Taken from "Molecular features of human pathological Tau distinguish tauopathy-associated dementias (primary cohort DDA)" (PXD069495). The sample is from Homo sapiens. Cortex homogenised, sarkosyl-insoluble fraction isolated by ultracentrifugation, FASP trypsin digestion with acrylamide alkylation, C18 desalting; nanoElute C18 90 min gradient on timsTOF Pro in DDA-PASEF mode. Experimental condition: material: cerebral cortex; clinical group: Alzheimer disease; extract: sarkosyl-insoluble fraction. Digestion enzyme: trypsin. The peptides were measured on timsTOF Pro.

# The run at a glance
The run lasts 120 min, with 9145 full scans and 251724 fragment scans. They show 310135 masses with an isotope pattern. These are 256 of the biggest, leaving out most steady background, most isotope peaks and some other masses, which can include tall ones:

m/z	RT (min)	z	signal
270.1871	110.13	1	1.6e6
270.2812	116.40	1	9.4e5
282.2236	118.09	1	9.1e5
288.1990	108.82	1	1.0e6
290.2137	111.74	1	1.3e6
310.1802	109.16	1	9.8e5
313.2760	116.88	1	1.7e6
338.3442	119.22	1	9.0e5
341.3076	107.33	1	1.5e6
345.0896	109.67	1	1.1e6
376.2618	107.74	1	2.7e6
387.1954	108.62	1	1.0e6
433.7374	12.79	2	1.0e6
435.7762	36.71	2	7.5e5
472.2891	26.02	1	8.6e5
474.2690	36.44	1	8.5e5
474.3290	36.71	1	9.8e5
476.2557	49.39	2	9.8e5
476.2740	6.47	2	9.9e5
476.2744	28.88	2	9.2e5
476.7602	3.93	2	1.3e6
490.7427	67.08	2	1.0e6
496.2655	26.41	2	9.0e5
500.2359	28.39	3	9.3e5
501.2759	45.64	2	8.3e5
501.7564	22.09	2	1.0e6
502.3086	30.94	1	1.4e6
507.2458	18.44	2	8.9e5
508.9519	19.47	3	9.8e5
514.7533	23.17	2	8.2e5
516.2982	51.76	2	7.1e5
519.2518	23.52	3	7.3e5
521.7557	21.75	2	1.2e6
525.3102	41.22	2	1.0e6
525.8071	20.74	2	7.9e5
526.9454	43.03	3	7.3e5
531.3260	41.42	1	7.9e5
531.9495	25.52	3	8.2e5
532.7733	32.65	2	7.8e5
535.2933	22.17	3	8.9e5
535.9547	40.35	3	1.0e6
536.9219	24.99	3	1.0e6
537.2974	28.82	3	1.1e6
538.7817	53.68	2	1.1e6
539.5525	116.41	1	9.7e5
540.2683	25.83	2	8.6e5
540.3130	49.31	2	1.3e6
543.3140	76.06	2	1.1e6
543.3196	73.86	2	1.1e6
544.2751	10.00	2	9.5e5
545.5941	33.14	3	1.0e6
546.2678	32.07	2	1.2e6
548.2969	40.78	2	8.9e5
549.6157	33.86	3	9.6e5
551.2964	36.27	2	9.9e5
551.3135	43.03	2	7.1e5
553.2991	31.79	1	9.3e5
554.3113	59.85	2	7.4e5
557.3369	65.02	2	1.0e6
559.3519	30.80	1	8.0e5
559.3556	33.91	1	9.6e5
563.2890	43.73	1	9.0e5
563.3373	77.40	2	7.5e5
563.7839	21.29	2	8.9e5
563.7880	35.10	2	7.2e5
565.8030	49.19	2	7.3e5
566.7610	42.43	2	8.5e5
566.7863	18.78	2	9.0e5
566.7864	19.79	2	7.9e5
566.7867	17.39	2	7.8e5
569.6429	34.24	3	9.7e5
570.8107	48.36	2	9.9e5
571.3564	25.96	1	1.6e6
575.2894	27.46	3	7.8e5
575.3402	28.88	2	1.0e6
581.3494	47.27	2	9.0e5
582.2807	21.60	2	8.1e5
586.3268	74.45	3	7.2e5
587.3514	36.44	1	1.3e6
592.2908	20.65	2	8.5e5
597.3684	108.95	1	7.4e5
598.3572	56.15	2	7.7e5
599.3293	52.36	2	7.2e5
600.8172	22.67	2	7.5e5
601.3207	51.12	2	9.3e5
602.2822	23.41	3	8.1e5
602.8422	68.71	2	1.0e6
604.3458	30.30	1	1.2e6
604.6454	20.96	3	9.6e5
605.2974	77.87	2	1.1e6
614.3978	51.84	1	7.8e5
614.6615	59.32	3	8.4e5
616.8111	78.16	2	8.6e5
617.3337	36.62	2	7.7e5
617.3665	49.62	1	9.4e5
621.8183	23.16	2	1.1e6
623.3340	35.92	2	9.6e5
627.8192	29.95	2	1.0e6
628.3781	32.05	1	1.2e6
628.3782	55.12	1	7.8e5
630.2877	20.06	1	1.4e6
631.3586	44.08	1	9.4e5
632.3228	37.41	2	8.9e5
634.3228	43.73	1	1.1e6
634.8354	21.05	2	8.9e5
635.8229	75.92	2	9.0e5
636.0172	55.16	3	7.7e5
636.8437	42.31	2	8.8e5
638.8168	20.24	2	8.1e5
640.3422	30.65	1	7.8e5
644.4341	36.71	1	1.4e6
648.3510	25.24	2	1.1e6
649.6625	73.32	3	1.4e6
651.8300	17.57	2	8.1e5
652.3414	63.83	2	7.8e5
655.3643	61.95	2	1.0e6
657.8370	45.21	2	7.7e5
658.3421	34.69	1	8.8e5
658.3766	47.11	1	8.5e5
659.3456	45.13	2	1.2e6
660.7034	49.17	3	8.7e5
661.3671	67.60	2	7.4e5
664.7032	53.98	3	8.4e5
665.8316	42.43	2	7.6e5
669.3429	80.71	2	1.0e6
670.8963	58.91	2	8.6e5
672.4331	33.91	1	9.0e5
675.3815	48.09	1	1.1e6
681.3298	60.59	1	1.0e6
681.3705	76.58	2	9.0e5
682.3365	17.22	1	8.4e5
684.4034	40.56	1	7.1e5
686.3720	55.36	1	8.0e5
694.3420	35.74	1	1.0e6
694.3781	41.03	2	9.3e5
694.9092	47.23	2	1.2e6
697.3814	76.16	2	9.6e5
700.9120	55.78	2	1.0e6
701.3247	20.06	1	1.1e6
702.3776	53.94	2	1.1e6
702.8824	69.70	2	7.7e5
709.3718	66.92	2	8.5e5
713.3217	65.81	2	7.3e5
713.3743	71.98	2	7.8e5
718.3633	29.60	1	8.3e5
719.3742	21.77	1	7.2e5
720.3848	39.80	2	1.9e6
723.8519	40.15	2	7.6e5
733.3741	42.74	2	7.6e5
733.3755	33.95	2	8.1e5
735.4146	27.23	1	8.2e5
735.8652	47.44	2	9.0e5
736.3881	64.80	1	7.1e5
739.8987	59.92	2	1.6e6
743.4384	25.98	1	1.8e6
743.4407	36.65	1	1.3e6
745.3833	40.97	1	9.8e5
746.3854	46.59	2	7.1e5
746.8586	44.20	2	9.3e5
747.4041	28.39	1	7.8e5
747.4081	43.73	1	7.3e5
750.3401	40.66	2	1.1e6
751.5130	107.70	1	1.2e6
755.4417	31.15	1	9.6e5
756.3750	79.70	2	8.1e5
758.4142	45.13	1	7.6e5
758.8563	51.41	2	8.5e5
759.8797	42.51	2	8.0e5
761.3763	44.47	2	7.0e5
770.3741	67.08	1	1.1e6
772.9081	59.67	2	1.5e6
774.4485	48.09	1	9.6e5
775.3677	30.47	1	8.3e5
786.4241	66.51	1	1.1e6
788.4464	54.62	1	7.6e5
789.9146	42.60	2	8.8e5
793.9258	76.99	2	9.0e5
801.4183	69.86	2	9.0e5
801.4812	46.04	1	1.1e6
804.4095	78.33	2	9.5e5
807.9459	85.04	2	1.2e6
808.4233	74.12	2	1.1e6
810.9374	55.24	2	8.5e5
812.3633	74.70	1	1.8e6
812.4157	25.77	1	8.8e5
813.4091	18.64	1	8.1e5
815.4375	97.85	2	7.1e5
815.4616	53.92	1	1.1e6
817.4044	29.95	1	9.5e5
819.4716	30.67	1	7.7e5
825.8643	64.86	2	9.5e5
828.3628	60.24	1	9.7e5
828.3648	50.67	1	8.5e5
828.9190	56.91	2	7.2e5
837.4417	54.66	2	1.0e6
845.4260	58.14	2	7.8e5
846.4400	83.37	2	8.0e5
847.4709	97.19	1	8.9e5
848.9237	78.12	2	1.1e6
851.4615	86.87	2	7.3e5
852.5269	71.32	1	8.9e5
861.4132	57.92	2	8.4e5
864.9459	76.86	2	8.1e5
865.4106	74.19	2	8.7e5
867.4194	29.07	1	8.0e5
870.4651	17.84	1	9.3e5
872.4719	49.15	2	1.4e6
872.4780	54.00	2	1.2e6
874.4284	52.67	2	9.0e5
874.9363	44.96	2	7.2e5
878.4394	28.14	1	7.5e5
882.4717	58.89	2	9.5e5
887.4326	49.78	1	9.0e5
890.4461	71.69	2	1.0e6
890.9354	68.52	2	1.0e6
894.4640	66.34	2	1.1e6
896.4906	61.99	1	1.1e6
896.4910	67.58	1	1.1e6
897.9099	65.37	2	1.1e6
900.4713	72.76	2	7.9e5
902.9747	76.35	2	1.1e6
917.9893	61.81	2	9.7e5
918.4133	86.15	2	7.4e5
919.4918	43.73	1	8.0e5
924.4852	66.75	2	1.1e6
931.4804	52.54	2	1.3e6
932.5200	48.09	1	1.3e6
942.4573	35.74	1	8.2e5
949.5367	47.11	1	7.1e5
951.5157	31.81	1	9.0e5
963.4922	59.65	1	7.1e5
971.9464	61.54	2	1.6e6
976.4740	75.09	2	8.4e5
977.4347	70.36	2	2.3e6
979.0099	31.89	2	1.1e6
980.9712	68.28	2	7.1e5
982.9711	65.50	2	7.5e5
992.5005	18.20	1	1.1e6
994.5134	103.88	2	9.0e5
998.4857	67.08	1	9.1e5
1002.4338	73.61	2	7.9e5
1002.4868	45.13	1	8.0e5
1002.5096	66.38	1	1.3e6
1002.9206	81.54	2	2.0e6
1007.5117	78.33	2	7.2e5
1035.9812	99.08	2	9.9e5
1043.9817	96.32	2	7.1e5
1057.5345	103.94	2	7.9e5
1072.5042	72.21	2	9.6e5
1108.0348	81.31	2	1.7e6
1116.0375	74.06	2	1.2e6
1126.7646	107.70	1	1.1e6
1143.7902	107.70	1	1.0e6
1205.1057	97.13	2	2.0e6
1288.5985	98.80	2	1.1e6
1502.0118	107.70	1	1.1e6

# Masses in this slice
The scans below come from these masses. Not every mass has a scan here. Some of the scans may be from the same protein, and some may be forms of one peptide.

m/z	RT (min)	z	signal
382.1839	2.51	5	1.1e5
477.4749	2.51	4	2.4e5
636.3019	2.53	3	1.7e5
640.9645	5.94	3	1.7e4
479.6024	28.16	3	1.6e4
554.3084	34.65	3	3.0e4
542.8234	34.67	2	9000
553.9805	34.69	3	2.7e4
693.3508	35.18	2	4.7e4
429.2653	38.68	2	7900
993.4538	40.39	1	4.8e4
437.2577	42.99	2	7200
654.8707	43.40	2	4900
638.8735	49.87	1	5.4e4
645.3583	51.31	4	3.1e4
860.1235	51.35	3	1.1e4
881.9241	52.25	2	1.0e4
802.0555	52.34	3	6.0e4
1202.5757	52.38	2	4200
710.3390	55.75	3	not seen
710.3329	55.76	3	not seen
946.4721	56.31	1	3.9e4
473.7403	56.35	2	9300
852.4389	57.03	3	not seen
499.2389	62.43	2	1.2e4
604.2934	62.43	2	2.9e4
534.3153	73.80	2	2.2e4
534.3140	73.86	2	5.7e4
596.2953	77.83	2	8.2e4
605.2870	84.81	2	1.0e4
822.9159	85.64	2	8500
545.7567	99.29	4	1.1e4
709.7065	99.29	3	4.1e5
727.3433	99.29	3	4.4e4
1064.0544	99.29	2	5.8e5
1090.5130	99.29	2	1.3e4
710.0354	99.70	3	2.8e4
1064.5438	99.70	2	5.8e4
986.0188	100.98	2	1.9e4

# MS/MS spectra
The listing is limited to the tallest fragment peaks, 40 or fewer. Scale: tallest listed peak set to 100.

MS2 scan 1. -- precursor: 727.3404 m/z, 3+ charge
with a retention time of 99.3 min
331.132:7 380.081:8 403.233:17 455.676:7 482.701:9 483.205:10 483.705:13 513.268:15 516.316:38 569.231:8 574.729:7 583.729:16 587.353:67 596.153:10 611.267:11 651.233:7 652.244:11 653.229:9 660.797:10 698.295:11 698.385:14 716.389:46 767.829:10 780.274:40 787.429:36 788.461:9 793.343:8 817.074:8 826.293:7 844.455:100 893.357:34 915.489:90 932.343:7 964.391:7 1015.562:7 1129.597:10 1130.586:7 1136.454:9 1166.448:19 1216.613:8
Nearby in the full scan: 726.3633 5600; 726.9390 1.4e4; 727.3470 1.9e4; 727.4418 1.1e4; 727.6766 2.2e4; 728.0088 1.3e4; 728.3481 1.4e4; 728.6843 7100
Peaks accounted for:
- y3+, 403.233
- y4+, 516.316
- y5+, 587.353
- b6+, 651.233
- y6-H2O+, 698.385
- y6+, 716.389
- b7+, 780.274
- y7+, 787.429
- y8+, 844.455
- b8+, 893.357
- y9+, 915.489
- b9+, 964.391
- y11+, 1129.597
- b11+, 1166.448
- y12+, 1216.613
Peptide: ALINADELASDVAGAEALLDR, carrying an iron(III) ion in place of three protons (+52.911 Da) at an undetermined site 90%
Source protein: Spectrin alpha chain, non-erythrocytic 1 (SPTAN1, Q13813)

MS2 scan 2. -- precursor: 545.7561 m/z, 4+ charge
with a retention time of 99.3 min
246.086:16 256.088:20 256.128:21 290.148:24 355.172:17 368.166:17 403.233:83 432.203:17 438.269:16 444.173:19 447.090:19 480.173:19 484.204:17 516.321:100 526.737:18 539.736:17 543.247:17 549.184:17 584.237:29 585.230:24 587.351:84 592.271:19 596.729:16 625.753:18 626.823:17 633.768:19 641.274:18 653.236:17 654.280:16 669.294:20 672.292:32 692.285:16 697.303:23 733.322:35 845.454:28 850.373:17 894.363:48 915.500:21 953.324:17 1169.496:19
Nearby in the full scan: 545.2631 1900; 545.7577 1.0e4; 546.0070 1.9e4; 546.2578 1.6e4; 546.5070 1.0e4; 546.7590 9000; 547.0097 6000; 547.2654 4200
Peaks accounted for:
- y2+, 290.148
- y3+, 403.233
- y4+, 516.321
- y5+, 587.351
- y9+, 915.500
Peptide: ALINADELASDVAGAEALLDR + an iron(III) ion in place of three protons (+52.911 Da) (site open) 40% / anything else 60%
Source protein: Spectrin alpha chain, non-erythrocytic 1 (SPTAN1, Q13813), if the peptide is right

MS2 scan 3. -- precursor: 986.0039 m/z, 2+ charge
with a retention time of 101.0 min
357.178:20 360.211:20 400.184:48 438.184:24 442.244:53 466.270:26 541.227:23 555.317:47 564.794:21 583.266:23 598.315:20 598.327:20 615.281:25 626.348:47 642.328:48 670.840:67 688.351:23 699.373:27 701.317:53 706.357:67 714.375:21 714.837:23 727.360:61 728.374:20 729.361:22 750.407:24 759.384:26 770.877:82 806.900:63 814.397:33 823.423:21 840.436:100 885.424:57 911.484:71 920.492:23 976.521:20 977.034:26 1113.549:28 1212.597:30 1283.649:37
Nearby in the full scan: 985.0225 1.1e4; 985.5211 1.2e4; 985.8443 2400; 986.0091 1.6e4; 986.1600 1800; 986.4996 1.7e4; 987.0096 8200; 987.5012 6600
Peaks accounted for:
- y3+, 360.211
- b5-NH3+, 466.270
- b6+, 598.315
- y7+, 688.351
- b7+, 727.360
- y8+, 759.384
- b8-NH3+, 823.423
- b8+, 840.436
- b9+, 911.484
- b11+, 1113.549
- b12+, 1212.597
- b13+, 1283.649
Peptide: ALINADELASDVAGAEALLD 90%
Source protein: Spectrin alpha chain, non-erythrocytic 1 (SPTAN1, Q13813)

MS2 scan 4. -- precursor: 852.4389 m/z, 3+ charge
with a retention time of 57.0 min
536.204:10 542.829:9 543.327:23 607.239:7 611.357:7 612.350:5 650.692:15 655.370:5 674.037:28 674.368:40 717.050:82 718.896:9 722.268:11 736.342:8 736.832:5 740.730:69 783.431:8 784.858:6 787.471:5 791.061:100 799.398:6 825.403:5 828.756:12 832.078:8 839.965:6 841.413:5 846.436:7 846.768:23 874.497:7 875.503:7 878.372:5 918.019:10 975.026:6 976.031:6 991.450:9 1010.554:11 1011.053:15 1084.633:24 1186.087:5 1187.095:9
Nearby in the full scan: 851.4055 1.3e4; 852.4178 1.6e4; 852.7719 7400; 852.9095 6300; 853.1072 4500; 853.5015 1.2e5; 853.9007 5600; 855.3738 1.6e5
Peaks accounted for:
- b5+, 536.204
- y10++, 542.829
- b6+, 607.239
- y11++, 611.357
- y13++, 718.896
- b7+, 722.268
- b13++, 736.342
- y20+++, 740.730
- b14++, 784.858
- y7+, 787.471
- y21+++, 791.061
- y22+++, 828.756
- b15++, 841.413
- p-H2O+++, 846.436
- p-NH3+++, 846.768
- y8+, 874.497
- y8+ iso1, 875.503
- b8+, 878.372
- y17++, 975.026
- b9+, 991.450
- y18++, 1010.554
- y18++ iso1, 1011.053
- y10+, 1084.633
- y21++, 1186.087
Peptide: ALC(+47.98)AEADRLQQSHPLSATQIQVK 85% / anything else 15%
Source protein: Spectrin alpha chain, non-erythrocytic 1 (SPTAN1, Q13813)

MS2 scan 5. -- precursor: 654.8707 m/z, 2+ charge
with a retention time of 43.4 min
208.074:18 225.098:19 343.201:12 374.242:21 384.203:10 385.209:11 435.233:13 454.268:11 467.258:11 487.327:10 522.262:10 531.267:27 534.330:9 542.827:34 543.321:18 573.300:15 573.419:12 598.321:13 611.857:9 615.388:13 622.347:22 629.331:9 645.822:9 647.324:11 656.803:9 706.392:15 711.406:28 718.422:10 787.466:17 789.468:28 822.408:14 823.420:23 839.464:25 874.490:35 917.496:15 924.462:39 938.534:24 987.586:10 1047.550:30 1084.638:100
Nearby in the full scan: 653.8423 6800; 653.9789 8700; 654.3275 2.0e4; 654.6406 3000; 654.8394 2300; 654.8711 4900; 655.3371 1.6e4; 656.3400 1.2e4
Against scan 4, this peptide measures about 1246.57 Da lighter. Shared peaks include scan 4's y7+, y8+, y10+ and y10++.
Peaks accounted for:
- b2+, 225.098
- y3+, 374.242
- b4+, 435.233
- y4+, 487.327
- b5+, 522.262
- y10++, 542.827
- b11-NH3++, 573.300
- int. PLSATQ, 598.321
- y5+, 615.388
- y7+, 787.466
- b8+, 822.408
- y8+, 874.490
- b9-H2O+, 917.496
- y9+, 987.586
- y10+, 1084.638
Peptide: SHPLSATQIQVK 99%
Source protein: Spectrin alpha chain, non-erythrocytic 1 (SPTAN1, Q13813)

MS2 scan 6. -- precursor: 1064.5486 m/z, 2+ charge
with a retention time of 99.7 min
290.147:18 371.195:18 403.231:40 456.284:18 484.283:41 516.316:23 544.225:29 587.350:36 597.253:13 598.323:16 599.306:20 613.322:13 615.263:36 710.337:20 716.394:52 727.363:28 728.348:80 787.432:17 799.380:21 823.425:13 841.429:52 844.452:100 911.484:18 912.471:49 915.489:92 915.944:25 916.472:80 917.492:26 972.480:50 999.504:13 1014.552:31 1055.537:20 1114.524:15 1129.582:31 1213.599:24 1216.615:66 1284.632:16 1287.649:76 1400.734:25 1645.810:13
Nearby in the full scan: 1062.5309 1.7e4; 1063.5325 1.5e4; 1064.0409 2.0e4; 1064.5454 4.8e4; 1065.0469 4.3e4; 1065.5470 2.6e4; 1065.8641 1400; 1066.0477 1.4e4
Against scan 1, this peptide measures about 51.92 Da lighter. Recurring here: scan 1's y4+, y5+, y6+, y7+, y8+, y9+, y11+ and y12+. Moved by the same mass: that scan's b6+ to 599.306, b7+ to 728.348, b8+ to 841.429, b9+ to 912.471, b11+ to 1114.524.
Peaks accounted for:
- y2+, 290.147
- y3+, 403.231
- a5+, 456.284
- b5+, 484.283
- y4+, 516.316
- y5+, 587.350
- b6+, 599.306
- b7-H2O+, 710.337
- y6+, 716.394
- b7+, 728.348
- y7+, 787.432
- b8-H2O+, 823.425
- b8+, 841.429
- y8+, 844.452
- b9+, 912.471
- y9+, 915.489
- y18++, 915.944
- y19++, 972.480
- b10+, 999.504
- y10+, 1014.552
- p-H2O++, 1055.537
- b11+, 1114.524
- y11+, 1129.582
- b12+, 1213.599
- y12+, 1216.615
- b13+, 1284.632
- y13+, 1287.649
- y14+, 1400.734
Peptide: ALIN(+0.98)ADELASDVAGAEALLDR 90%
Source protein: Spectrin alpha chain, non-erythrocytic 1 (SPTAN1, Q13813)

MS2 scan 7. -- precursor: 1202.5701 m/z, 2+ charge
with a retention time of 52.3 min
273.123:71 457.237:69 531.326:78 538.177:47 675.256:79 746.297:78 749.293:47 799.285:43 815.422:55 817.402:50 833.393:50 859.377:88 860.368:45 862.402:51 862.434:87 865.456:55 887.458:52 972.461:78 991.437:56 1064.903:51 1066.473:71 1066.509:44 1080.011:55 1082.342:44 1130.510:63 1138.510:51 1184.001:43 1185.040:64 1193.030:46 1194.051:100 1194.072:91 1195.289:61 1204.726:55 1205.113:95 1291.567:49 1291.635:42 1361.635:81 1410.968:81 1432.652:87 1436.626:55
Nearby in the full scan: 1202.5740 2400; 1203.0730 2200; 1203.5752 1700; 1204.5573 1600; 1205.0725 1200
Peaks accounted for:
- y4+, 531.326
- b7+, 675.256
- b8+, 746.297
- b9+, 859.377
- y7+, 862.434
- y16++, 865.456
- b10+, 972.461
- p-NH3++, 1194.051
- y12+, 1361.635
Peptide: SADESGQALLAAGHYASDEVREK 90%
Source protein: Spectrin alpha chain, non-erythrocytic 1 (SPTAN1, Q13813)

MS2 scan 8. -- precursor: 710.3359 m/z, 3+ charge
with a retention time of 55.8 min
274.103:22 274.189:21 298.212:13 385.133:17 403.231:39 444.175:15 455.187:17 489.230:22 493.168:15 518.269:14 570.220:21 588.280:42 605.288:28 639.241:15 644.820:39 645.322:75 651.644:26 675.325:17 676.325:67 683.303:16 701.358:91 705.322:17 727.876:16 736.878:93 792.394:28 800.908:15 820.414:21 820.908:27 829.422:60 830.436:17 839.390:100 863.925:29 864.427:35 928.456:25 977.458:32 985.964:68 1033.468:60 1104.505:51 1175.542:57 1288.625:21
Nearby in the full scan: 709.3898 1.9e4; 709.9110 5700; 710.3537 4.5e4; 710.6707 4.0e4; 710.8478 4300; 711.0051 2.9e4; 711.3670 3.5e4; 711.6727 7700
Peaks accounted for:
- b3+, 274.103
- y2+, 274.189
- int. ALL, 298.212
- b4-H2O+, 385.133
- y3+, 403.231
- y11++, 588.280
- y5+, 605.288
- b7-H2O+, 639.241
- y12++, 644.820
- y6+, 676.325
- y13++, 701.358
- y14-H2O++, 727.876
- y14++, 736.878
- y15-NH3++, 792.394
- y15++, 800.908
- y16-H2O++, 820.414
- y16-NH3++, 820.908
- y16++, 829.422
- y7+, 839.390
- y17++, 863.925
- y17++ iso1, 864.427
- y18++, 928.456
- y19-NH3++, 977.458
- y19++, 985.964
- y9+, 1033.468
- y10+, 1104.505
- y11+, 1175.542
- y12+, 1288.625
Peptide: SADES(-18.01)GQALLAAGHYASDEVR 85% / SADE(-18.01)SGQALLAAGHYASDEVR 5%
Source protein: Spectrin alpha chain, non-erythrocytic 1 (SPTAN1, Q13813)

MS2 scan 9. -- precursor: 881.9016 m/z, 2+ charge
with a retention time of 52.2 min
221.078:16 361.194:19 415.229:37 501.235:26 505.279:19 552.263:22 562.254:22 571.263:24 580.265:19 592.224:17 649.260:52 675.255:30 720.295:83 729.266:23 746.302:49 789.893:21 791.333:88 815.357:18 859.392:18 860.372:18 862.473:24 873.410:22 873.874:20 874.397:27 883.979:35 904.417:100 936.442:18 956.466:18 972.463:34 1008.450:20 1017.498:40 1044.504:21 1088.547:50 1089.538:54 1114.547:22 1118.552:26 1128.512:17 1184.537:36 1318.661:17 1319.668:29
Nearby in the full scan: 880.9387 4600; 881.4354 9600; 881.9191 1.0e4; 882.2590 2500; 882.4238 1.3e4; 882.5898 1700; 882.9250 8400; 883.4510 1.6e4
Against scan 7, this peptide measures about 641.34 Da lighter. Shared peaks include that scan's b7+, b8+, b9+ and b10+. Moved by the same mass: scan 7's y12+ to 720.295 (y7+ here).
Peaks accounted for:
- y2+, 221.078
- y6+, 649.260
- b7+, 675.255
- y7+, 720.295
- b8-NH3+, 729.266
- b8+, 746.302
- y8+, 791.333
- b9+, 859.392
- y9+, 904.417
- b10+, 972.463
- y10+, 1017.498
- y11+, 1088.547
- b12+, 1114.547
Peptide: SADESGQALLAAGHYASD 90%
Source protein: Spectrin alpha chain, non-erythrocytic 1 (SPTAN1, Q13813)

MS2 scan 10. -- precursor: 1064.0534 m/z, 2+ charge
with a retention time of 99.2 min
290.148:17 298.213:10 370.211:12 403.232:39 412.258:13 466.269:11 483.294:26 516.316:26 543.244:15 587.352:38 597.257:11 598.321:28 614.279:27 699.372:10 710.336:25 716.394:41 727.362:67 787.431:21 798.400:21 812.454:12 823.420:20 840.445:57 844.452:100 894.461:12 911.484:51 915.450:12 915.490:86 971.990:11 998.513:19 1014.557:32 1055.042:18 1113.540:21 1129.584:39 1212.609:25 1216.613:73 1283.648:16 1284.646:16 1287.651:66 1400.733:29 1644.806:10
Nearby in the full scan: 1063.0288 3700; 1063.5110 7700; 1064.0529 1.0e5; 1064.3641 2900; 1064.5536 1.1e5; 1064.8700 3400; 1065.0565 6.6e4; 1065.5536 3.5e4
Compared with scan 6, this peptide measures about 0.99 Da lighter. Shared peaks include that scan's y7+, y8+, y9+, y10+, y11+, y12+, y13+ and y14+. Moved by the same mass: that scan's b5+ to 483.294, b6+ to 598.321, b7+ to 727.362, b8+ to 840.445, b9+ to 911.484.
Peaks accounted for:
- y2+, 290.148
- b3+, 298.213
- y3+, 403.232
- b4+, 412.258
- b5-NH3+, 466.269
- b5+, 483.294
- y4+, 516.316
- y5+, 587.352
- b6+, 598.321
- y6-NH3+, 699.372
- b7-NH3+, 710.336
- y6+, 716.394
- b7+, 727.362
- y7+, 787.431
- a8+, 812.454
- b8-NH3+, 823.420
- b8+, 840.445
- y8+, 844.452
- b9-NH3+, 894.461
- b9+, 911.484
- y18++, 915.450
- y9+, 915.490
- y19++, 971.990
- b10+, 998.513
- y10+, 1014.557
- p-H2O++, 1055.042
- b11+, 1113.540
- y11+, 1129.584
- b12+, 1212.609
- y12+, 1216.613
- b13+, 1283.648
- b13+ iso1, 1284.646
- y13+, 1287.651
- y14+, 1400.733
- y16+, 1644.806
Peptide: ALINADELASDVAGAEALLDR 99%
Source protein: Spectrin alpha chain, non-erythrocytic 1 (SPTAN1, Q13813)

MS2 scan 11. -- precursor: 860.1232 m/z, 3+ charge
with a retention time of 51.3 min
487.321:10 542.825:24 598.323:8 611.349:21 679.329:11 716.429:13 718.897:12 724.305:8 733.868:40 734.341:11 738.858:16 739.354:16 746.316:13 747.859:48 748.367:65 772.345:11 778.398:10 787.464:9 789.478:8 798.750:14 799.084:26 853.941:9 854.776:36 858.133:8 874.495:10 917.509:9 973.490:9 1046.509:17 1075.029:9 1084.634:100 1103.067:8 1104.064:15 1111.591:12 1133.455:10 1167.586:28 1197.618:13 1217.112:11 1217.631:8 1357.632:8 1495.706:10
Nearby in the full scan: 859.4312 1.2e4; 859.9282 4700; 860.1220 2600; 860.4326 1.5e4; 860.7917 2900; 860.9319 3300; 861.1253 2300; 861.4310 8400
Against scan 4, this peptide measures about 23.05 Da heavier. Shared peaks include scan 4's y7+, y8+, y10+, y10++, y11++ and y13++. Shifted by that mass, divided by the ion's charge: that scan's b13++ to 747.859, y21++ to 1197.618.
Peaks accounted for:
- y4+, 487.321
- y10++, 542.825
- y11++, 611.349
- b12++, 679.329
- y6+, 716.429
- y13++, 718.897
- b13-H2O++, 738.858
- b13-NH3++, 739.354
- b13++, 747.859
- b13++ iso1, 748.367
- y7+, 787.464
- y8+, 874.495
- y16++, 917.509
- b18-H2O++, 973.490
- b19++, 1046.509
- y10+, 1084.634
- b20++, 1103.067
- y21++, 1197.618
- b12+, 1357.632
Peptide: ALC(+71.04)AEADRLQQSHPLSATQIQVK 90%
Source protein: Spectrin alpha chain, non-erythrocytic 1 (SPTAN1, Q13813)

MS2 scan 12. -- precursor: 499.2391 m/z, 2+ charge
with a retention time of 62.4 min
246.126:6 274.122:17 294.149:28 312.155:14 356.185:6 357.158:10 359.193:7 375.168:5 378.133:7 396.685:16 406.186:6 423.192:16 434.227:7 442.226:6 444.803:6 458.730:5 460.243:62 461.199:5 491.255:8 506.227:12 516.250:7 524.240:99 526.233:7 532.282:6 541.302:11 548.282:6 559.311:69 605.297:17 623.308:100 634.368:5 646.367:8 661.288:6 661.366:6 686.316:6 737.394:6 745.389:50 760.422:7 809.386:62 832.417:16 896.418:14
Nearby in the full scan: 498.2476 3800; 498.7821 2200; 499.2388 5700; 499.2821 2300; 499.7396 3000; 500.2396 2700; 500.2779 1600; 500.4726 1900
Peaks accounted for:
- y2+, 294.149
- y5++, 312.155
- b3-H2O+, 357.158
- y3-CH4SO+, 359.193
- b3+, 375.168
- int. TEM(+15.99), 378.133
- y6-NH3++, 396.685
- y3+, 423.192
- y4-CH4SO+, 460.243
- y4-H2O+, 506.227
- int. WVTE, 516.250
- y4+, 524.240
- y5-CH4SO+, 559.311
- y5-H2O+, 605.297
- y5+, 623.308
- b6-H2O+, 686.316
- y6-CH4SO+, 745.389
- y6+, 809.386
- y7-CH4SO+, 832.417
- y7+, 896.418
Peptide: TSWVTEM(+15.99)K 99%
Source protein: Spectrin alpha chain, non-erythrocytic 1 (SPTAN1, Q13813)

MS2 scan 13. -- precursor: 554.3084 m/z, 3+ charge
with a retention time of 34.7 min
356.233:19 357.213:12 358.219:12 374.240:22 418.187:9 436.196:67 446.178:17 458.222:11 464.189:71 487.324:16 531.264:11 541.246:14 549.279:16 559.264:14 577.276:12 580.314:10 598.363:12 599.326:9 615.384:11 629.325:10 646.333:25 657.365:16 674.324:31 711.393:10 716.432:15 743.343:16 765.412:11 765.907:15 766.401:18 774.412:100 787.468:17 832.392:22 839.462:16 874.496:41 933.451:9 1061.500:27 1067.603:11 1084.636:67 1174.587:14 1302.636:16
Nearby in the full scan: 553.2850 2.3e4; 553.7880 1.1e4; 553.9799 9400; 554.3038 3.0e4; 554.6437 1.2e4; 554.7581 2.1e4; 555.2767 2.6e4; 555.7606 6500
Peaks accounted for:
- y3-NH3+, 357.213
- y3+, 374.240
- int. QQ(-17.03)SH, 464.189
- y4+, 487.324
- a5+, 549.279
- b5-H2O+, 559.264
- b5+, 577.276
- y5+, 615.384
- a6+, 646.333
- b6+, 674.324
- y6+, 716.432
- y14-H2O++, 765.412
- y14-NH3++, 765.907
- y14-NH3++ iso1, 766.401
- y14++, 774.412
- y7+, 787.468
- y8+, 874.496
- y10-NH3+, 1067.603
- y10+, 1084.636
- b11+, 1174.587
Peptide: LQQ(-17.03)SHPLSATQIQVK 35% / LQ(-17.03)QSHPLSATQIQVK 35% / anything else 30%
Source protein: Spectrin alpha chain, non-erythrocytic 1 (SPTAN1, Q13813), if the peptide is right

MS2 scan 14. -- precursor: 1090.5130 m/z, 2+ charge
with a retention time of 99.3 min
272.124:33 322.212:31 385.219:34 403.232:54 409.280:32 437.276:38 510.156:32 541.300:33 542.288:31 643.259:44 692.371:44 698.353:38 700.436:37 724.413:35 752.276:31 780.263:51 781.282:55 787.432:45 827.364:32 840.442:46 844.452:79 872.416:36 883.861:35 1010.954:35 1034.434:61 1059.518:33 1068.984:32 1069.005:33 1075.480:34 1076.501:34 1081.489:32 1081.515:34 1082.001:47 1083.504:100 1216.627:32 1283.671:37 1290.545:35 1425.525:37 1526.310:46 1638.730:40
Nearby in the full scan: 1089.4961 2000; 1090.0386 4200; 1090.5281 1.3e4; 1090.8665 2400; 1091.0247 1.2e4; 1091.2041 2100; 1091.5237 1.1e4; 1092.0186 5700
Peaks accounted for:
- int. AEA, 272.124
- y3-H2O+, 385.219
- y3+, 403.232
- y14-NH3++, 692.371
- a7+, 752.276
- b7+, 780.263
- y7+, 787.432
- y8+, 844.452
- p-H2O++, 1081.489
- p-NH3++, 1082.001
- y12+, 1216.627
Peptide: ALINADELASDVAGAEALLDR + an iron(III) ion in place of three protons (+52.911 Da) (site open) 40% / anything else 60%
Source protein: Spectrin alpha chain, non-erythrocytic 1 (SPTAN1, Q13813), if the peptide is right

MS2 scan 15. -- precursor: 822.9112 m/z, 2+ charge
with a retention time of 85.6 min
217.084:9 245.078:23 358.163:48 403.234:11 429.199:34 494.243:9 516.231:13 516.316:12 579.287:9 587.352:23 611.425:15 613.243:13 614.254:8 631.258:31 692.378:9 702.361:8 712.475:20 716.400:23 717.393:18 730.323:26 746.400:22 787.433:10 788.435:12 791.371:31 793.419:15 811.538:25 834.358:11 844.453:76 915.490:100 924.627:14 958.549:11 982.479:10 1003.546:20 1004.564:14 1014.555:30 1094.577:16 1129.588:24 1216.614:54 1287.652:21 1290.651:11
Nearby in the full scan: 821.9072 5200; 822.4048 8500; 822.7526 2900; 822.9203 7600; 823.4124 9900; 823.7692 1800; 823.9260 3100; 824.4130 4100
Against scan 10, this peptide measures about 482.28 Da lighter. Recurring here: that scan's y6+, y7+, y8+, y9+, y10+, y11+, y12+ and y13+. Shifted by that mass: scan 10's b7+ to 245.078 (b2+ here), b8+ to 358.163 (b3+ here), b9+ to 429.199 (b4+ here), b10+ to 516.231 (b5+ here), b11+ to 631.258 (b6+ here).
Peaks accounted for:
- a2+, 217.084
- b2+, 245.078
- b3+, 358.163
- y3+, 403.234
- b4+, 429.199
- b5+, 516.231
- y4+, 516.316
- y5+, 587.352
- b6-H2O+, 613.243
- b6+, 631.258
- y6+, 716.400
- b7+, 730.323
- y7+, 787.433
- y8+, 844.453
- y9+, 915.490
- y10+, 1014.555
- y11+, 1129.588
- y12+, 1216.614
- y13+, 1287.652
Peptide: DELASDVAGAEALLDR 99%
Source protein: Spectrin alpha chain, non-erythrocytic 1 (SPTAN1, Q13813)

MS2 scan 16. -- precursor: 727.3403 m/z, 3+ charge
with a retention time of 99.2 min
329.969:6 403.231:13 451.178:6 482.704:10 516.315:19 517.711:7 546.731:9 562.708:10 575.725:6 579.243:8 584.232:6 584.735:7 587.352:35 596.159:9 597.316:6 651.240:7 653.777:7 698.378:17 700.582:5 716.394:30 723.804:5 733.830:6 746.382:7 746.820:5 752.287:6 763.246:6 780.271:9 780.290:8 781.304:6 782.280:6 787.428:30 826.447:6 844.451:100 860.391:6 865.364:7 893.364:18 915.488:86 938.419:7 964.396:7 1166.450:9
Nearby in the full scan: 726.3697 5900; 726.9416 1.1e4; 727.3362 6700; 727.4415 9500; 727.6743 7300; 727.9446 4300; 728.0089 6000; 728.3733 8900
The same precursor as scan 1 and at about the same time. Recurring here: that scan's b11+, y3+, y4+, y5+, y6+, y7+, y8+ and y9+.
Peaks accounted for:
- y3+, 403.231
- y4+, 516.315
- y5+, 587.352
- b6+, 651.240
- y6-H2O+, 698.378
- y6+, 716.394
- b7-NH3+, 763.246
- b7+, 780.271
- y7+, 787.428
- y8-H2O+, 826.447
- y8+, 844.451
- a8+, 865.364
- b8+, 893.364
- y9+, 915.488
- b9+, 964.396
- b11+, 1166.450
Peptide: ALINADELASDVAGAEALLDR plus an iron(III) ion in place of three protons (+52.911 Da), site not determined 90%
Source protein: Spectrin alpha chain, non-erythrocytic 1 (SPTAN1, Q13813)

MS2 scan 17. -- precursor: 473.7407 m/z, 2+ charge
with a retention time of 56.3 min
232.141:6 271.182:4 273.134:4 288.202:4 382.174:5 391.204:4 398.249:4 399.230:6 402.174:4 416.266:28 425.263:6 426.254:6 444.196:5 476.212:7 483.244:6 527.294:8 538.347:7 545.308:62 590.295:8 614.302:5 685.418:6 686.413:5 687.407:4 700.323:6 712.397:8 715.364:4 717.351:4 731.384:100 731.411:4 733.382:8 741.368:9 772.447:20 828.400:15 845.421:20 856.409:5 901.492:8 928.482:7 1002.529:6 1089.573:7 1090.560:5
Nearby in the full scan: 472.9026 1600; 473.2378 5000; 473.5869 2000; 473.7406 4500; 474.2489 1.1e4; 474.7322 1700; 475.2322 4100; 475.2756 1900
Peaks accounted for:
- y2+, 288.202
- y3-H2O+, 398.249
- y3-NH3+, 399.230
- b3+, 402.174
- y3+, 416.266
- y4-H2O+, 527.294
- y4+, 545.308
- y5+, 731.384
- y6-NH3+, 828.400
- y6+, 845.421
Peptide: TNWEQIR 99%
Source protein: Spectrin alpha chain, non-erythrocytic 1 (SPTAN1, Q13813)

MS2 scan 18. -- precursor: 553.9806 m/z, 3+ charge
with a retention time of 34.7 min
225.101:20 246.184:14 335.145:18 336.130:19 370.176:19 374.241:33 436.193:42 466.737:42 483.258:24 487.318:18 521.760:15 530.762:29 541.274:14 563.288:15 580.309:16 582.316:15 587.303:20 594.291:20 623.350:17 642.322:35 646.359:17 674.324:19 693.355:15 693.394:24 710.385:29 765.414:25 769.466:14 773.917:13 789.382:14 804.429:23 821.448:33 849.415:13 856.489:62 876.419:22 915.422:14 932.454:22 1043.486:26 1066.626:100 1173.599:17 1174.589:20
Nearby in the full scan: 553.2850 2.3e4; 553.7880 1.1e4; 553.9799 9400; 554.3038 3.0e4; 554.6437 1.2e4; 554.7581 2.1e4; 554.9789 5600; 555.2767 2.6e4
Against scan 5, the neutral mass is about 351.19 Da heavier. The peaks in common include scan 5's y3+ and y4+. Moved by the same mass: that scan's b8+ to 1173.599 (b11+ here).
Peaks accounted for:
- y2+, 246.184
- y3+, 374.241
- y4+, 487.318
- int. PLSAT(-18.01)Q, 580.309
- b11++, 587.303
- b5+, 594.291
- b6-NH3+, 674.324
- y14-NH3++, 765.414
- y7+, 769.466
- y14++, 773.917
- b7+, 804.429
- y8+, 856.489
- y10+, 1066.626
- b11+, 1173.599
Peptide: LQQSHPLSAT(-18.01)QIQVK 75% / LQQSHPLS(-18.01)ATQIQVK 10% / anything else 15%
Source protein: Spectrin alpha chain, non-erythrocytic 1 (SPTAN1, Q13813)

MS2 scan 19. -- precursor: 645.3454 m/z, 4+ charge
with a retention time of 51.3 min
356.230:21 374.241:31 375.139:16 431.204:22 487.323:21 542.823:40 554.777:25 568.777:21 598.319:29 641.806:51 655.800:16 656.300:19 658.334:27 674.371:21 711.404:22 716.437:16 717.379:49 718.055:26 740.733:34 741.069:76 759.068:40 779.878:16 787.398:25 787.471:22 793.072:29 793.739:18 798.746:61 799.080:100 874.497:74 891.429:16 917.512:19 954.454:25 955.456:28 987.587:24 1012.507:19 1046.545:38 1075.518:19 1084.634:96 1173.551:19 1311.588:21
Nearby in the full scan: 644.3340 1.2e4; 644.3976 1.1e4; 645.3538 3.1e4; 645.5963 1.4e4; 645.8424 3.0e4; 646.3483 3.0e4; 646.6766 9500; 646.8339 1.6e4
The same neutral mass as scan 11, at another charge and at about the same time. Shared peaks include that scan's y4+, y6+, y7+, y8+, y10+, y10++ and y16++.
Peaks accounted for:
- y3-H2O+, 356.230
- y3+, 374.241
- y4+, 487.323
- y10++, 542.823
- int. PLSATQ, 598.319
- y6+, 716.437
- y20+++, 740.733
- y20+++ iso1, 741.069
- y7+, 787.471
- y21+++, 798.746
- y21+++ iso1, 799.080
- y8+, 874.497
- y16++, 917.512
- y9+, 987.587
- y10+, 1084.634
Peptide: ALC(+71.04)AEADRLQQSHPLSATQIQVK 90%
Source protein: Spectrin alpha chain, non-erythrocytic 1 (SPTAN1, Q13813)

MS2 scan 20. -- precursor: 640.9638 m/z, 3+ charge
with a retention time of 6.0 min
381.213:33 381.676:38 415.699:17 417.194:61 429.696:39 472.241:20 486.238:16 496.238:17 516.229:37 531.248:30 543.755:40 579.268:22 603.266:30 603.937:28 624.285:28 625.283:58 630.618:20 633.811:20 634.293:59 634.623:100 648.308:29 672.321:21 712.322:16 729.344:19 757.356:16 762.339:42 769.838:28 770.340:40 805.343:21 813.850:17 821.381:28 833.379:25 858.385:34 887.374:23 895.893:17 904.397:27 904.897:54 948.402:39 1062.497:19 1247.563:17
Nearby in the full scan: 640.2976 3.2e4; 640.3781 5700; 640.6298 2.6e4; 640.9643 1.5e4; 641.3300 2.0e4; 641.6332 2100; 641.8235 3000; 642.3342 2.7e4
Peaks accounted for:
- y3+, 381.213
- y6++, 381.676
- y7++, 417.194
- y4+, 496.238
- y9++, 531.248
- y11++, 624.285
- y5+, 625.283
- y6+, 762.339
- b14-H2O++, 805.343
- y7+, 833.379
- y8+, 948.402
- y11+, 1247.563
Peptide: HQEHK(+14.02)GEIDAHEDSFK 50% / HQE(+14.02)HKGEIDAHEDSFK 30% / anything else 20%
Source protein: Spectrin alpha chain, non-erythrocytic 1 (SPTAN1, Q13813)

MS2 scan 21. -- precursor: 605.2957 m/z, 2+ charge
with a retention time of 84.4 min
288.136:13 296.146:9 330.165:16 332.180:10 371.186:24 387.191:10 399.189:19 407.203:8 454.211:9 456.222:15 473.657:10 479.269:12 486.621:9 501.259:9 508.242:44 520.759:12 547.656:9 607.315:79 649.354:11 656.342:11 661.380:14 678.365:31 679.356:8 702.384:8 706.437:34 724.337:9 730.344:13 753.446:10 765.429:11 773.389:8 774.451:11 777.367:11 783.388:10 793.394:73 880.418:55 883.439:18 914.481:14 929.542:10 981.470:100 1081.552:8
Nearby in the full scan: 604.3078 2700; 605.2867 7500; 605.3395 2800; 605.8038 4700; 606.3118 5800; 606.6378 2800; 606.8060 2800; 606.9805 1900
Peaks accounted for:
- b3+, 330.165
- b4-H2O+, 399.189
- y3+, 407.203
- y4+, 508.242
- y5+, 607.315
- y6+, 793.394
- y7+, 880.418
- y8+, 981.470
Peptide: DLTSWVTEMK 99%
Source protein: Spectrin alpha chain, non-erythrocytic 1 (SPTAN1, Q13813)

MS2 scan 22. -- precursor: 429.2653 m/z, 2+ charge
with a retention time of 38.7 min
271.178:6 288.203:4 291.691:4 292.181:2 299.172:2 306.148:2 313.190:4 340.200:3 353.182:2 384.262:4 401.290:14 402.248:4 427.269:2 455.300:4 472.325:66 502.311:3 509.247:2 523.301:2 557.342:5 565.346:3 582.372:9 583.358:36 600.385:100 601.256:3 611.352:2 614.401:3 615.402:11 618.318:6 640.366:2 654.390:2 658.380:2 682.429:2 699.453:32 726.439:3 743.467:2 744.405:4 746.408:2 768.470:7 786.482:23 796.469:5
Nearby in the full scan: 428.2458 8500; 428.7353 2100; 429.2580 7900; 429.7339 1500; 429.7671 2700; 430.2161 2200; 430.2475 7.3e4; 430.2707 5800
Peaks accounted for:
- y2-NH3+, 271.178
- y2+, 288.203
- y5-NH3++, 292.181
- int. VQA, 299.172
- int. QAL, 313.190
- y3-NH3+, 384.262
- y3+, 401.290
- y4-NH3+, 455.300
- y4+, 472.325
- y5-NH3+, 583.358
- y5+, 600.385
- y6-NH3+, 682.429
- y6+, 699.453
- y7-H2O+, 768.470
- y7+, 786.482
Peptide: ASVQALLR 99%
Source protein: Spectrin alpha chain, non-erythrocytic 1 (SPTAN1, Q13813)

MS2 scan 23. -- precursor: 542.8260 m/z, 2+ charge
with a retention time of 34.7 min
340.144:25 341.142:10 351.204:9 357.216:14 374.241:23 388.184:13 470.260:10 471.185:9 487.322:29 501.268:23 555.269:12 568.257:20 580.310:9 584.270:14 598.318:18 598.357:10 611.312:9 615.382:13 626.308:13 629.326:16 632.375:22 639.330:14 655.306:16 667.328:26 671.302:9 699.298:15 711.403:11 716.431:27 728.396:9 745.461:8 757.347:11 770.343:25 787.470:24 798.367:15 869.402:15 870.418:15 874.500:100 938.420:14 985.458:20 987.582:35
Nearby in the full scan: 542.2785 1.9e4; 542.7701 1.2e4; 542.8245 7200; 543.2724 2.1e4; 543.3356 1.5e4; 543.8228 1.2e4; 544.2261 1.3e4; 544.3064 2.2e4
Compared with scan 5, the neutral mass is about 224.09 Da lighter. The peaks in common include that scan's y3+, y4+, y5+, y7+, y8+ and y9+. Moved by the same mass: scan 5's b8+ to 598.318 (b6+ here).
Peaks accounted for:
- b4-H2O+, 351.204
- y3-NH3+, 357.216
- y3+, 374.241
- int. SATQ, 388.184
- b5+, 470.260
- y4+, 487.322
- b6-H2O+, 580.310
- b6+, 598.318
- y5-NH3+, 598.357
- y5+, 615.382
- b7+, 711.403
- y6+, 716.431
- y7+, 787.470
- y8+, 874.500
- y9+, 987.582
Peptide: PLSATQIQVK 99%
Source protein: Spectrin alpha chain, non-erythrocytic 1 (SPTAN1, Q13813)

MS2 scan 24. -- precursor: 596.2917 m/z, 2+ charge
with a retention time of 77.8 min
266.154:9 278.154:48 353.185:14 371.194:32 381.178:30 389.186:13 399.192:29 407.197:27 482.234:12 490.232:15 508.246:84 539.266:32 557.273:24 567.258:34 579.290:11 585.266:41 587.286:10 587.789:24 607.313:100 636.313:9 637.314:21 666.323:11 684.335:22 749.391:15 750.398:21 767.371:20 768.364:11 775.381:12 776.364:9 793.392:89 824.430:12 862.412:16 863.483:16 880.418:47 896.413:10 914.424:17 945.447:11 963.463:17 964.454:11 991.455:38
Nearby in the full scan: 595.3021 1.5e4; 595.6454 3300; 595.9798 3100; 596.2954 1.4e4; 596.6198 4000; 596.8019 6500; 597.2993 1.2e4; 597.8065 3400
Compared with scan 21, this peptide measures about 18.01 Da lighter. Recurring here: scan 21's y3+, y4+, y5+, y6+ and y7+. Moved by the same mass: scan 21's y8+ to 963.463.
Peaks accounted for:
- y2+, 278.154
- a4+, 371.194
- b4-H2O+, 381.178
- y3-H2O+, 389.186
- b4+, 399.192
- y3+, 407.197
- y8++, 482.234
- y4-H2O+, 490.232
- y4+, 508.246
- a5+, 557.273
- b5-H2O+, 567.258
- b5+, 585.266
- p-H2O++, 587.286
- y5+, 607.313
- b6-H2O+, 666.323
- b6+, 684.335
- b7-H2O+, 767.371
- y6-H2O+, 775.381
- y6-NH3+, 776.364
- y6+, 793.392
- y7-H2O+, 862.412
- y7+, 880.418
- b8-H2O+, 896.413
- b8+, 914.424
- y8-H2O+, 945.447
- y8+, 963.463
Peptide: DLT(-18.01)SWVTEMK 70% / DLTS(-18.01)WVTEMK 15%
Source protein: Spectrin alpha chain, non-erythrocytic 1 (SPTAN1, Q13813)

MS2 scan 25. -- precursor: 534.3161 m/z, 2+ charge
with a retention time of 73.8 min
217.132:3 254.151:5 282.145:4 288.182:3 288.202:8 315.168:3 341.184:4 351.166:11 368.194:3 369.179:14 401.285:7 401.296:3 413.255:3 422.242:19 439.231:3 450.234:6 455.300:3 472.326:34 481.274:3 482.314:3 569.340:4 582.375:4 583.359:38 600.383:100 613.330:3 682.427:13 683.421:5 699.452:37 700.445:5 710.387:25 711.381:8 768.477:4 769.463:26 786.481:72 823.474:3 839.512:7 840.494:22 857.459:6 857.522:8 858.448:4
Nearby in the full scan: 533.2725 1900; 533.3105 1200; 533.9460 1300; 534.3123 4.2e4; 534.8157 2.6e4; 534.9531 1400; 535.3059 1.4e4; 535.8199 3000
Relative to scan 22, this peptide measures about 210.10 Da heavier. Shared peaks include that scan's y2+, y3+, y4+, y5+, y6+ and y7+.
Peaks accounted for:
- a3+, 254.151
- b3+, 282.145
- y2+, 288.202
- int. SVQ, 315.168
- a4+, 341.184
- b4-H2O+, 351.166
- b4+, 369.179
- y3+, 401.285
- b5-H2O+, 450.234
- y4-NH3+, 455.300
- y4+, 472.326
- y5-NH3+, 583.359
- y5+, 600.383
- y6-NH3+, 682.427
- y6+, 699.452
- y7-H2O+, 768.477
- y7-NH3+, 769.463
- y7+, 786.481
- y8-H2O+, 839.512
- y8-NH3+, 840.494
- y8+, 857.522
Peptide: D(-18.01)LASVQALLR 90%
Source protein: Spectrin alpha chain, non-erythrocytic 1 (SPTAN1, Q13813)

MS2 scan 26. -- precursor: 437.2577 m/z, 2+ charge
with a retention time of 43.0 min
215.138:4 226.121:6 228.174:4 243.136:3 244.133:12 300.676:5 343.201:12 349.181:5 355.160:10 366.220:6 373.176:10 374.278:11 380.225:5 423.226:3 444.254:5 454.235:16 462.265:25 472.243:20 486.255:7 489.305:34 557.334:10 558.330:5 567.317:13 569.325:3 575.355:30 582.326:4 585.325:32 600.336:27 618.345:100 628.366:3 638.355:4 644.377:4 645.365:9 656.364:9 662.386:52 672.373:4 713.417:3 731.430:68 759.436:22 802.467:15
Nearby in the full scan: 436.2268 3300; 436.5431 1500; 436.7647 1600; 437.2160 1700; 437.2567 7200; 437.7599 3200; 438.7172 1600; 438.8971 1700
Peaks accounted for:
- int. LE-CO, 215.138
- a3+, 228.174
- int. LE, 243.136
- y5-H2O++, 300.676
- int. DKV, 343.201
- y6++, 366.220
- y3+, 374.278
- int. EDKV, 472.243
- int. LEDK, 486.255
- y4+, 489.305
- y5-H2O+, 600.336
- y5+, 618.345
- y6-H2O+, 713.417
- y6+, 731.430
- y7+, 802.467
Peptide: AALEDKVK 99%
Source protein: Spectrin alpha chain, non-erythrocytic 1 (SPTAN1, Q13813)

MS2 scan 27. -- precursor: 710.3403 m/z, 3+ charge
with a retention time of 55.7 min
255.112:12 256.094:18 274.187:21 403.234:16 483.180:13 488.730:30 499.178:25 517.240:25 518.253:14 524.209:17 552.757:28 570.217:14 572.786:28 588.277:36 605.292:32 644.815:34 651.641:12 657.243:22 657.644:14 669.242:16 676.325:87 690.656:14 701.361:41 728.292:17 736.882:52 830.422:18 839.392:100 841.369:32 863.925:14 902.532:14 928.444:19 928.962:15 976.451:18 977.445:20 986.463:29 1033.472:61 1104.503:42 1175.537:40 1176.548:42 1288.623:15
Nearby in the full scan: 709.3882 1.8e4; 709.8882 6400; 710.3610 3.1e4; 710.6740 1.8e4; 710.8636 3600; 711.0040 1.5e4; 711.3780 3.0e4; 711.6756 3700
Same precursor as scan 8 and at about the same time. The peaks in common include that scan's y11+, y11++, y12+, y12++, y13++, y14++, y17++ and y18++.
Peaks accounted for:
- b3-H2O+, 256.094
- y2+, 274.187
- y3+, 403.234
- y8++, 488.730
- y9++, 517.240
- y4+, 518.253
- y10++, 552.757
- y11++, 588.277
- y5+, 605.292
- y12++, 644.815
- b7+, 657.243
- y19+++, 657.644
- y6+, 676.325
- y13++, 701.361
- b8+, 728.292
- y14++, 736.882
- y7+, 839.392
- b9+, 841.369
- y17++, 863.925
- y18++, 928.444
- y8+, 976.451
- y19-NH3++, 977.445
- y9+, 1033.472
- y10+, 1104.503
- y11+, 1175.537
- y11+ iso1, 1176.548
- y12+, 1288.623
Peptide: SADES(-18.01)GQALLAAGHYASDEVR 70% / S(-18.01)ADESGQALLAAGHYASDEVR 5% / SAD(-18.01)ESGQALLAAGHYASDEVR 5% / anything else 20%
Source protein: Spectrin alpha chain, non-erythrocytic 1 (SPTAN1, Q13813), if the peptide is right

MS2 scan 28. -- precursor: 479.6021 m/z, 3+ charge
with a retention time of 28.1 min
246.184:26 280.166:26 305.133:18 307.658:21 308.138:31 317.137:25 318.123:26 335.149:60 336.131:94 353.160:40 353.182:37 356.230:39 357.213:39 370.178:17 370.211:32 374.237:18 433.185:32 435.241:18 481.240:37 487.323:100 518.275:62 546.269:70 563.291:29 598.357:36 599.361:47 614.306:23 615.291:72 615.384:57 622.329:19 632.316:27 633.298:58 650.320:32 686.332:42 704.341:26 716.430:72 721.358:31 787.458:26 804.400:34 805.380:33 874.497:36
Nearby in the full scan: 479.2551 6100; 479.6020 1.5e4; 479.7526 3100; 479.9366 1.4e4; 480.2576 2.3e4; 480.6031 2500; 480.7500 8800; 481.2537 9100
Relative to scan 5, this peptide measures about 128.06 Da heavier. Shared peaks include that scan's y3+, y4+, y5+, y7+ and y8+. Shifted by that mass: scan 5's b2+ to 353.160 (b3+ here), b4+ to 563.291 (b5+ here), b5+ to 650.320 (b6+ here).
Peaks accounted for:
- y2+, 246.184
- b3-H2O+, 335.149
- b3-NH3+, 336.131
- b3+, 353.160
- y3-H2O+, 356.230
- y3-NH3+, 357.213
- y3+, 374.237
- b4-NH3+, 433.185
- y4+, 487.323
- b5-NH3+, 546.269
- b5+, 563.291
- y5-NH3+, 598.357
- y5+, 615.384
- a6+, 622.329
- b6-H2O+, 632.316
- b6-NH3+, 633.298
- b6+, 650.320
- b7-NH3+, 704.341
- y6+, 716.430
- b7+, 721.358
- y7+, 787.458
- b8-H2O+, 804.400
- b8-NH3+, 805.380
- y8+, 874.497
Peptide: QSHPLSATQIQVK 99%
Source protein: Spectrin alpha chain, non-erythrocytic 1 (SPTAN1, Q13813)

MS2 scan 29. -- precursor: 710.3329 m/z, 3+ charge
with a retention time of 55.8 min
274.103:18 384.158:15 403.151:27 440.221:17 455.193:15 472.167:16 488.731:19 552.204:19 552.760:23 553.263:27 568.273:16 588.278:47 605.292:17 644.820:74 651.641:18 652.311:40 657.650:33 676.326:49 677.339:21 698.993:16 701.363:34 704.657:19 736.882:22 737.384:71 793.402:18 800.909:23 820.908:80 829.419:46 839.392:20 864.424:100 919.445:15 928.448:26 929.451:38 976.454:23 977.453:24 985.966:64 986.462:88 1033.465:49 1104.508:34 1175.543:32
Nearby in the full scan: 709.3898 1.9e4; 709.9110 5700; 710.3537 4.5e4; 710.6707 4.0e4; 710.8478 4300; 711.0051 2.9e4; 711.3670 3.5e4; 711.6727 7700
The same precursor as scan 8 and at about the same time. Shared peaks include scan 8's y11++, y12++, y13++, y14++, y15++, y16++, y18++ and y19++.
Peaks accounted for:
- b3+, 274.103
- b4+, 403.151
- b5+, 472.167
- y8++, 488.731
- y10++, 552.760
- y10++ iso1, 553.263
- y11++, 588.278
- y5+, 605.292
- y12++, 644.820
- y19+++, 657.650
- y6+, 676.326
- y13++, 701.363
- p-NH3+++, 704.657
- y14++, 736.882
- y15++, 800.909
- y16-NH3++, 820.908
- y16++, 829.419
- y7+, 839.392
- y18-H2O++, 919.445
- y18++, 928.448
- y8+, 976.454
- y19-NH3++, 977.453
- y19++, 985.966
- y19++ iso1, 986.462
- y9+, 1033.465
- y10+, 1104.508
- y11+, 1175.543
Peptide: SADES(-18.01)GQALLAAGHYASDEVR 75% / SADE(-18.01)SGQALLAAGHYASDEVR 15%
Source protein: Spectrin alpha chain, non-erythrocytic 1 (SPTAN1, Q13813)

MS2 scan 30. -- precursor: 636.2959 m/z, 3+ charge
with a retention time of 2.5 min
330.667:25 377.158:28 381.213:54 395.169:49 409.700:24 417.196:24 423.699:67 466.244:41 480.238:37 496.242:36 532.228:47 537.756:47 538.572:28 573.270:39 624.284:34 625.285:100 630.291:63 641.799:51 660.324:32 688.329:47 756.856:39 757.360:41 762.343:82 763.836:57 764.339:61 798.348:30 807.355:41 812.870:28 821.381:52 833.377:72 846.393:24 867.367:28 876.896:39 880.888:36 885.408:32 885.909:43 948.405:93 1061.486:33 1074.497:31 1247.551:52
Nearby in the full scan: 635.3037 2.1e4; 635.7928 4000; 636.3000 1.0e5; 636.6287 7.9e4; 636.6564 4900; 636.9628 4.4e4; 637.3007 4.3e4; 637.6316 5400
Peaks accounted for:
- b5++, 330.667
- b3-H2O+, 377.158
- y3+, 381.213
- b3+, 395.169
- y7++, 417.196
- b7++, 423.699
- b8++, 480.238
- y4+, 496.242
- b4+, 532.228
- b9++, 537.756
- b10++, 573.270
- y11++, 624.284
- y5+, 625.285
- p-H2O+++, 630.291
- b11++, 641.799
- b5+, 660.324
- y12++, 688.329
- y13++, 756.856
- y13++ iso1, 757.360
- y6+, 762.343
- b13++, 763.836
- b13++ iso1, 764.339
- b14-H2O++, 798.348
- b14++, 807.355
- y14-NH3++, 812.870
- y14++, 821.381
- y7+, 833.377
- b7+, 846.393
- y15-NH3++, 876.896
- b15++, 880.888
- y15++, 885.408
- y15++ iso1, 885.909
- y8+, 948.405
- y9+, 1061.486
- b9+, 1074.497
- y11+, 1247.551
Peptide: HQEHKGEIDAHEDSFK 99%
Source protein: Spectrin alpha chain, non-erythrocytic 1 (SPTAN1, Q13813)

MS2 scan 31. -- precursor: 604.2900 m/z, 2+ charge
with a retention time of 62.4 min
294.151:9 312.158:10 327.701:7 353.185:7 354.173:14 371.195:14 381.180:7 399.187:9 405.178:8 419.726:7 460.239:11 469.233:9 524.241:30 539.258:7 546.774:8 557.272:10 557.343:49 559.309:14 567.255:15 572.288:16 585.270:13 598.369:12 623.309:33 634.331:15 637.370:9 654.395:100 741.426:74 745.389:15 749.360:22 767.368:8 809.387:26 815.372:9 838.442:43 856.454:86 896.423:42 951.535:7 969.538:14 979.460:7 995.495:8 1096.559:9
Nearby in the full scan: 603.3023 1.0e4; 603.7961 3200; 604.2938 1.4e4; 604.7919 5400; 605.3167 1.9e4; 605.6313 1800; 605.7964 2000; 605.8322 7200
Compared with scan 12, this peptide measures about 210.10 Da heavier. The two peak together, so the shorter may have broken off the longer in the ion source. Shared peaks include scan 12's y2+, y4+, y5+, y6+ and y7+. Shifted by that mass: that scan's b3+ to 585.270 (b5+ here).
Peaks accounted for:
- y2+, 294.151
- b3+, 312.158
- a4+, 371.195
- b4-H2O+, 381.180
- b4+, 399.187
- y3-H2O+, 405.178
- y4-CH4SO+, 460.239
- y4+, 524.241
- y9++, 546.774
- a5+, 557.272
- y5-CH4SO+, 559.309
- b5-H2O+, 567.255
- p-CH4SO++, 572.288
- b5+, 585.270
- y5+, 623.309
- y6-CH4SO+, 745.389
- b7-H2O+, 767.368
- y6+, 809.387
- y7+, 896.423
- y8+, 979.460
Peptide: DLT(-18.01)SWVTEM(+15.99)K 80% / D(-18.01)LTSWVTEM(+15.99)K 10%
Source protein: Spectrin alpha chain, non-erythrocytic 1 (SPTAN1, Q13813)

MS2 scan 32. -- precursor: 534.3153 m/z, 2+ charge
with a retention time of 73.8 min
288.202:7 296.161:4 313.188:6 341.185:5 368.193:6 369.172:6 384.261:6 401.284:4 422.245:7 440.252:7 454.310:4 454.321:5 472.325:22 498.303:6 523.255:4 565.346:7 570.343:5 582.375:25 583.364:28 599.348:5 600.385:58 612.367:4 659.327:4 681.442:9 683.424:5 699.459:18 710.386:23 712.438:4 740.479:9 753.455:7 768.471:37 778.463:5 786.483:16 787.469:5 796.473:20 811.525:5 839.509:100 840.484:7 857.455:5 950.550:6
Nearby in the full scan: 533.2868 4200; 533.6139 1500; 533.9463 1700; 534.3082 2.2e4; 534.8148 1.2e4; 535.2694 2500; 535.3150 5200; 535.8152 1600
The same precursor as scan 25 and at about the same time. A modification may sit on another residue here, which would move the fragments between the two sites. Recurring here: that scan's b4+, y2+, y3+, y4+, y5+ and y6+.
Peaks accounted for:
- y2+, 288.202
- int. QAL, 313.188
- int. AS(-18.01)VQ, 368.193
- b4+, 369.172
- y3-NH3+, 384.261
- y3+, 401.284
- y4-H2O+, 454.310
- y4+, 472.325
- y5-NH3+, 583.364
- y5+, 600.385
- y6+, 699.459
- y7+, 768.471
- y8+, 839.509
Peptide: DLAS(-18.01)VQALLR 85% / anything else 15%
Source protein: Spectrin alpha chain, non-erythrocytic 1 (SPTAN1, Q13813)

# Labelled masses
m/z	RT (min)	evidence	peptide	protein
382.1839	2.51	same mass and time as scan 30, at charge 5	HQEHKGEIDAHEDSFK	SPTAN1
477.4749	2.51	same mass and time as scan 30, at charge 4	HQEHKGEIDAHEDSFK	SPTAN1
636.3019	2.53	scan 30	HQEHKGEIDAHEDSFK	SPTAN1
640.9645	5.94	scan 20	HQEHK(+14.02)GEIDAHEDSFK (site uncertain)	SPTAN1
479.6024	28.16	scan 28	QSHPLSATQIQVK	SPTAN1
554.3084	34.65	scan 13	LQQ(-17.03)SHPLSATQIQVK (only a guess)	SPTAN1, if the peptide is right
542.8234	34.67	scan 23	PLSATQIQVK	SPTAN1
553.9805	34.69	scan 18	LQQSHPLSAT(-18.01)QIQVK (site uncertain)	SPTAN1
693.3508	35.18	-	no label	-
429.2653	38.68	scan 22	ASVQALLR	SPTAN1
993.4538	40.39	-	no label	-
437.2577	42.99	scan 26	AALEDKVK	SPTAN1
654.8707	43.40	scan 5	SHPLSATQIQVK	SPTAN1
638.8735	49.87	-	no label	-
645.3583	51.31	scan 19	ALC(+71.04)AEADRLQQSHPLSATQIQVK	SPTAN1
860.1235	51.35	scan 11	ALC(+71.04)AEADRLQQSHPLSATQIQVK	SPTAN1
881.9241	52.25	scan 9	SADESGQALLAAGHYASD	SPTAN1
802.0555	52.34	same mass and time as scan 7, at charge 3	SADESGQALLAAGHYASDEVREK	SPTAN1
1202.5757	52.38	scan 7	SADESGQALLAAGHYASDEVREK	SPTAN1
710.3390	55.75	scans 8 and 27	SADES(-18.01)GQALLAAGHYASDEVR (site uncertain)	SPTAN1
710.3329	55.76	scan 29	SADES(-18.01)GQALLAAGHYASDEVR (site uncertain)	SPTAN1
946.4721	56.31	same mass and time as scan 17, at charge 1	TNWEQIR	SPTAN1
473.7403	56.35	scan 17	TNWEQIR	SPTAN1
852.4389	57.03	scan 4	ALC(+47.98)AEADRLQQSHPLSATQIQVK	SPTAN1
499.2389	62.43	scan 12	TSWVTEM(+15.99)K	SPTAN1
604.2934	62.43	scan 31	DLT(-18.01)SWVTEM(+15.99)K (site uncertain)	SPTAN1
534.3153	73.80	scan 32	DLAS(-18.01)VQALLR	SPTAN1
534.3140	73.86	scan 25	D(-18.01)LASVQALLR	SPTAN1
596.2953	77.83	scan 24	DLT(-18.01)SWVTEMK (site uncertain)	SPTAN1
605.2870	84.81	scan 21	DLTSWVTEMK	SPTAN1
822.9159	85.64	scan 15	DELASDVAGAEALLDR	SPTAN1
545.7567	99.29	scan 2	ALINADELASDVAGAEALLDR, carrying an iron(III) ion in place of three protons (+52.911 Da) at an undetermined site (only a guess)	SPTAN1, if the peptide is right
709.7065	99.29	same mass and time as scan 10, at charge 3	ALINADELASDVAGAEALLDR	SPTAN1
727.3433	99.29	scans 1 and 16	ALINADELASDVAGAEALLDR with an iron(III) ion in place of three protons (+52.911 Da); the site is not settled	SPTAN1
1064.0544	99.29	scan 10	ALINADELASDVAGAEALLDR	SPTAN1
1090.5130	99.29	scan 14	ALINADELASDVAGAEALLDR + an iron(III) ion in place of three protons (+52.911 Da) (site open) (only a guess)	SPTAN1, if the peptide is right
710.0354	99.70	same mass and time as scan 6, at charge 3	ALIN(+0.98)ADELASDVAGAEALLDR	SPTAN1
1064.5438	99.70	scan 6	ALIN(+0.98)ADELASDVAGAEALLDR	SPTAN1
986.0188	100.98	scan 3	ALINADELASDVAGAEALLD	SPTAN1

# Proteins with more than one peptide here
- Scans 1, 3, 4, 5, 6, 7, 8, 9, 10, 11, 12, 15, 16, 17, 18, 19, 20, 21, 22, 23, 24, 25, 26, 28, 29, 30, 31 and 32: 18 peptides of Spectrin alpha chain, non-erythrocytic 1 (SPTAN1, Q13813). These scans cover residues 286-295, 305-335, 341-347 and 372-441 of its 2472 residues. Scans 2, 13, 14 and 27 may belong here too.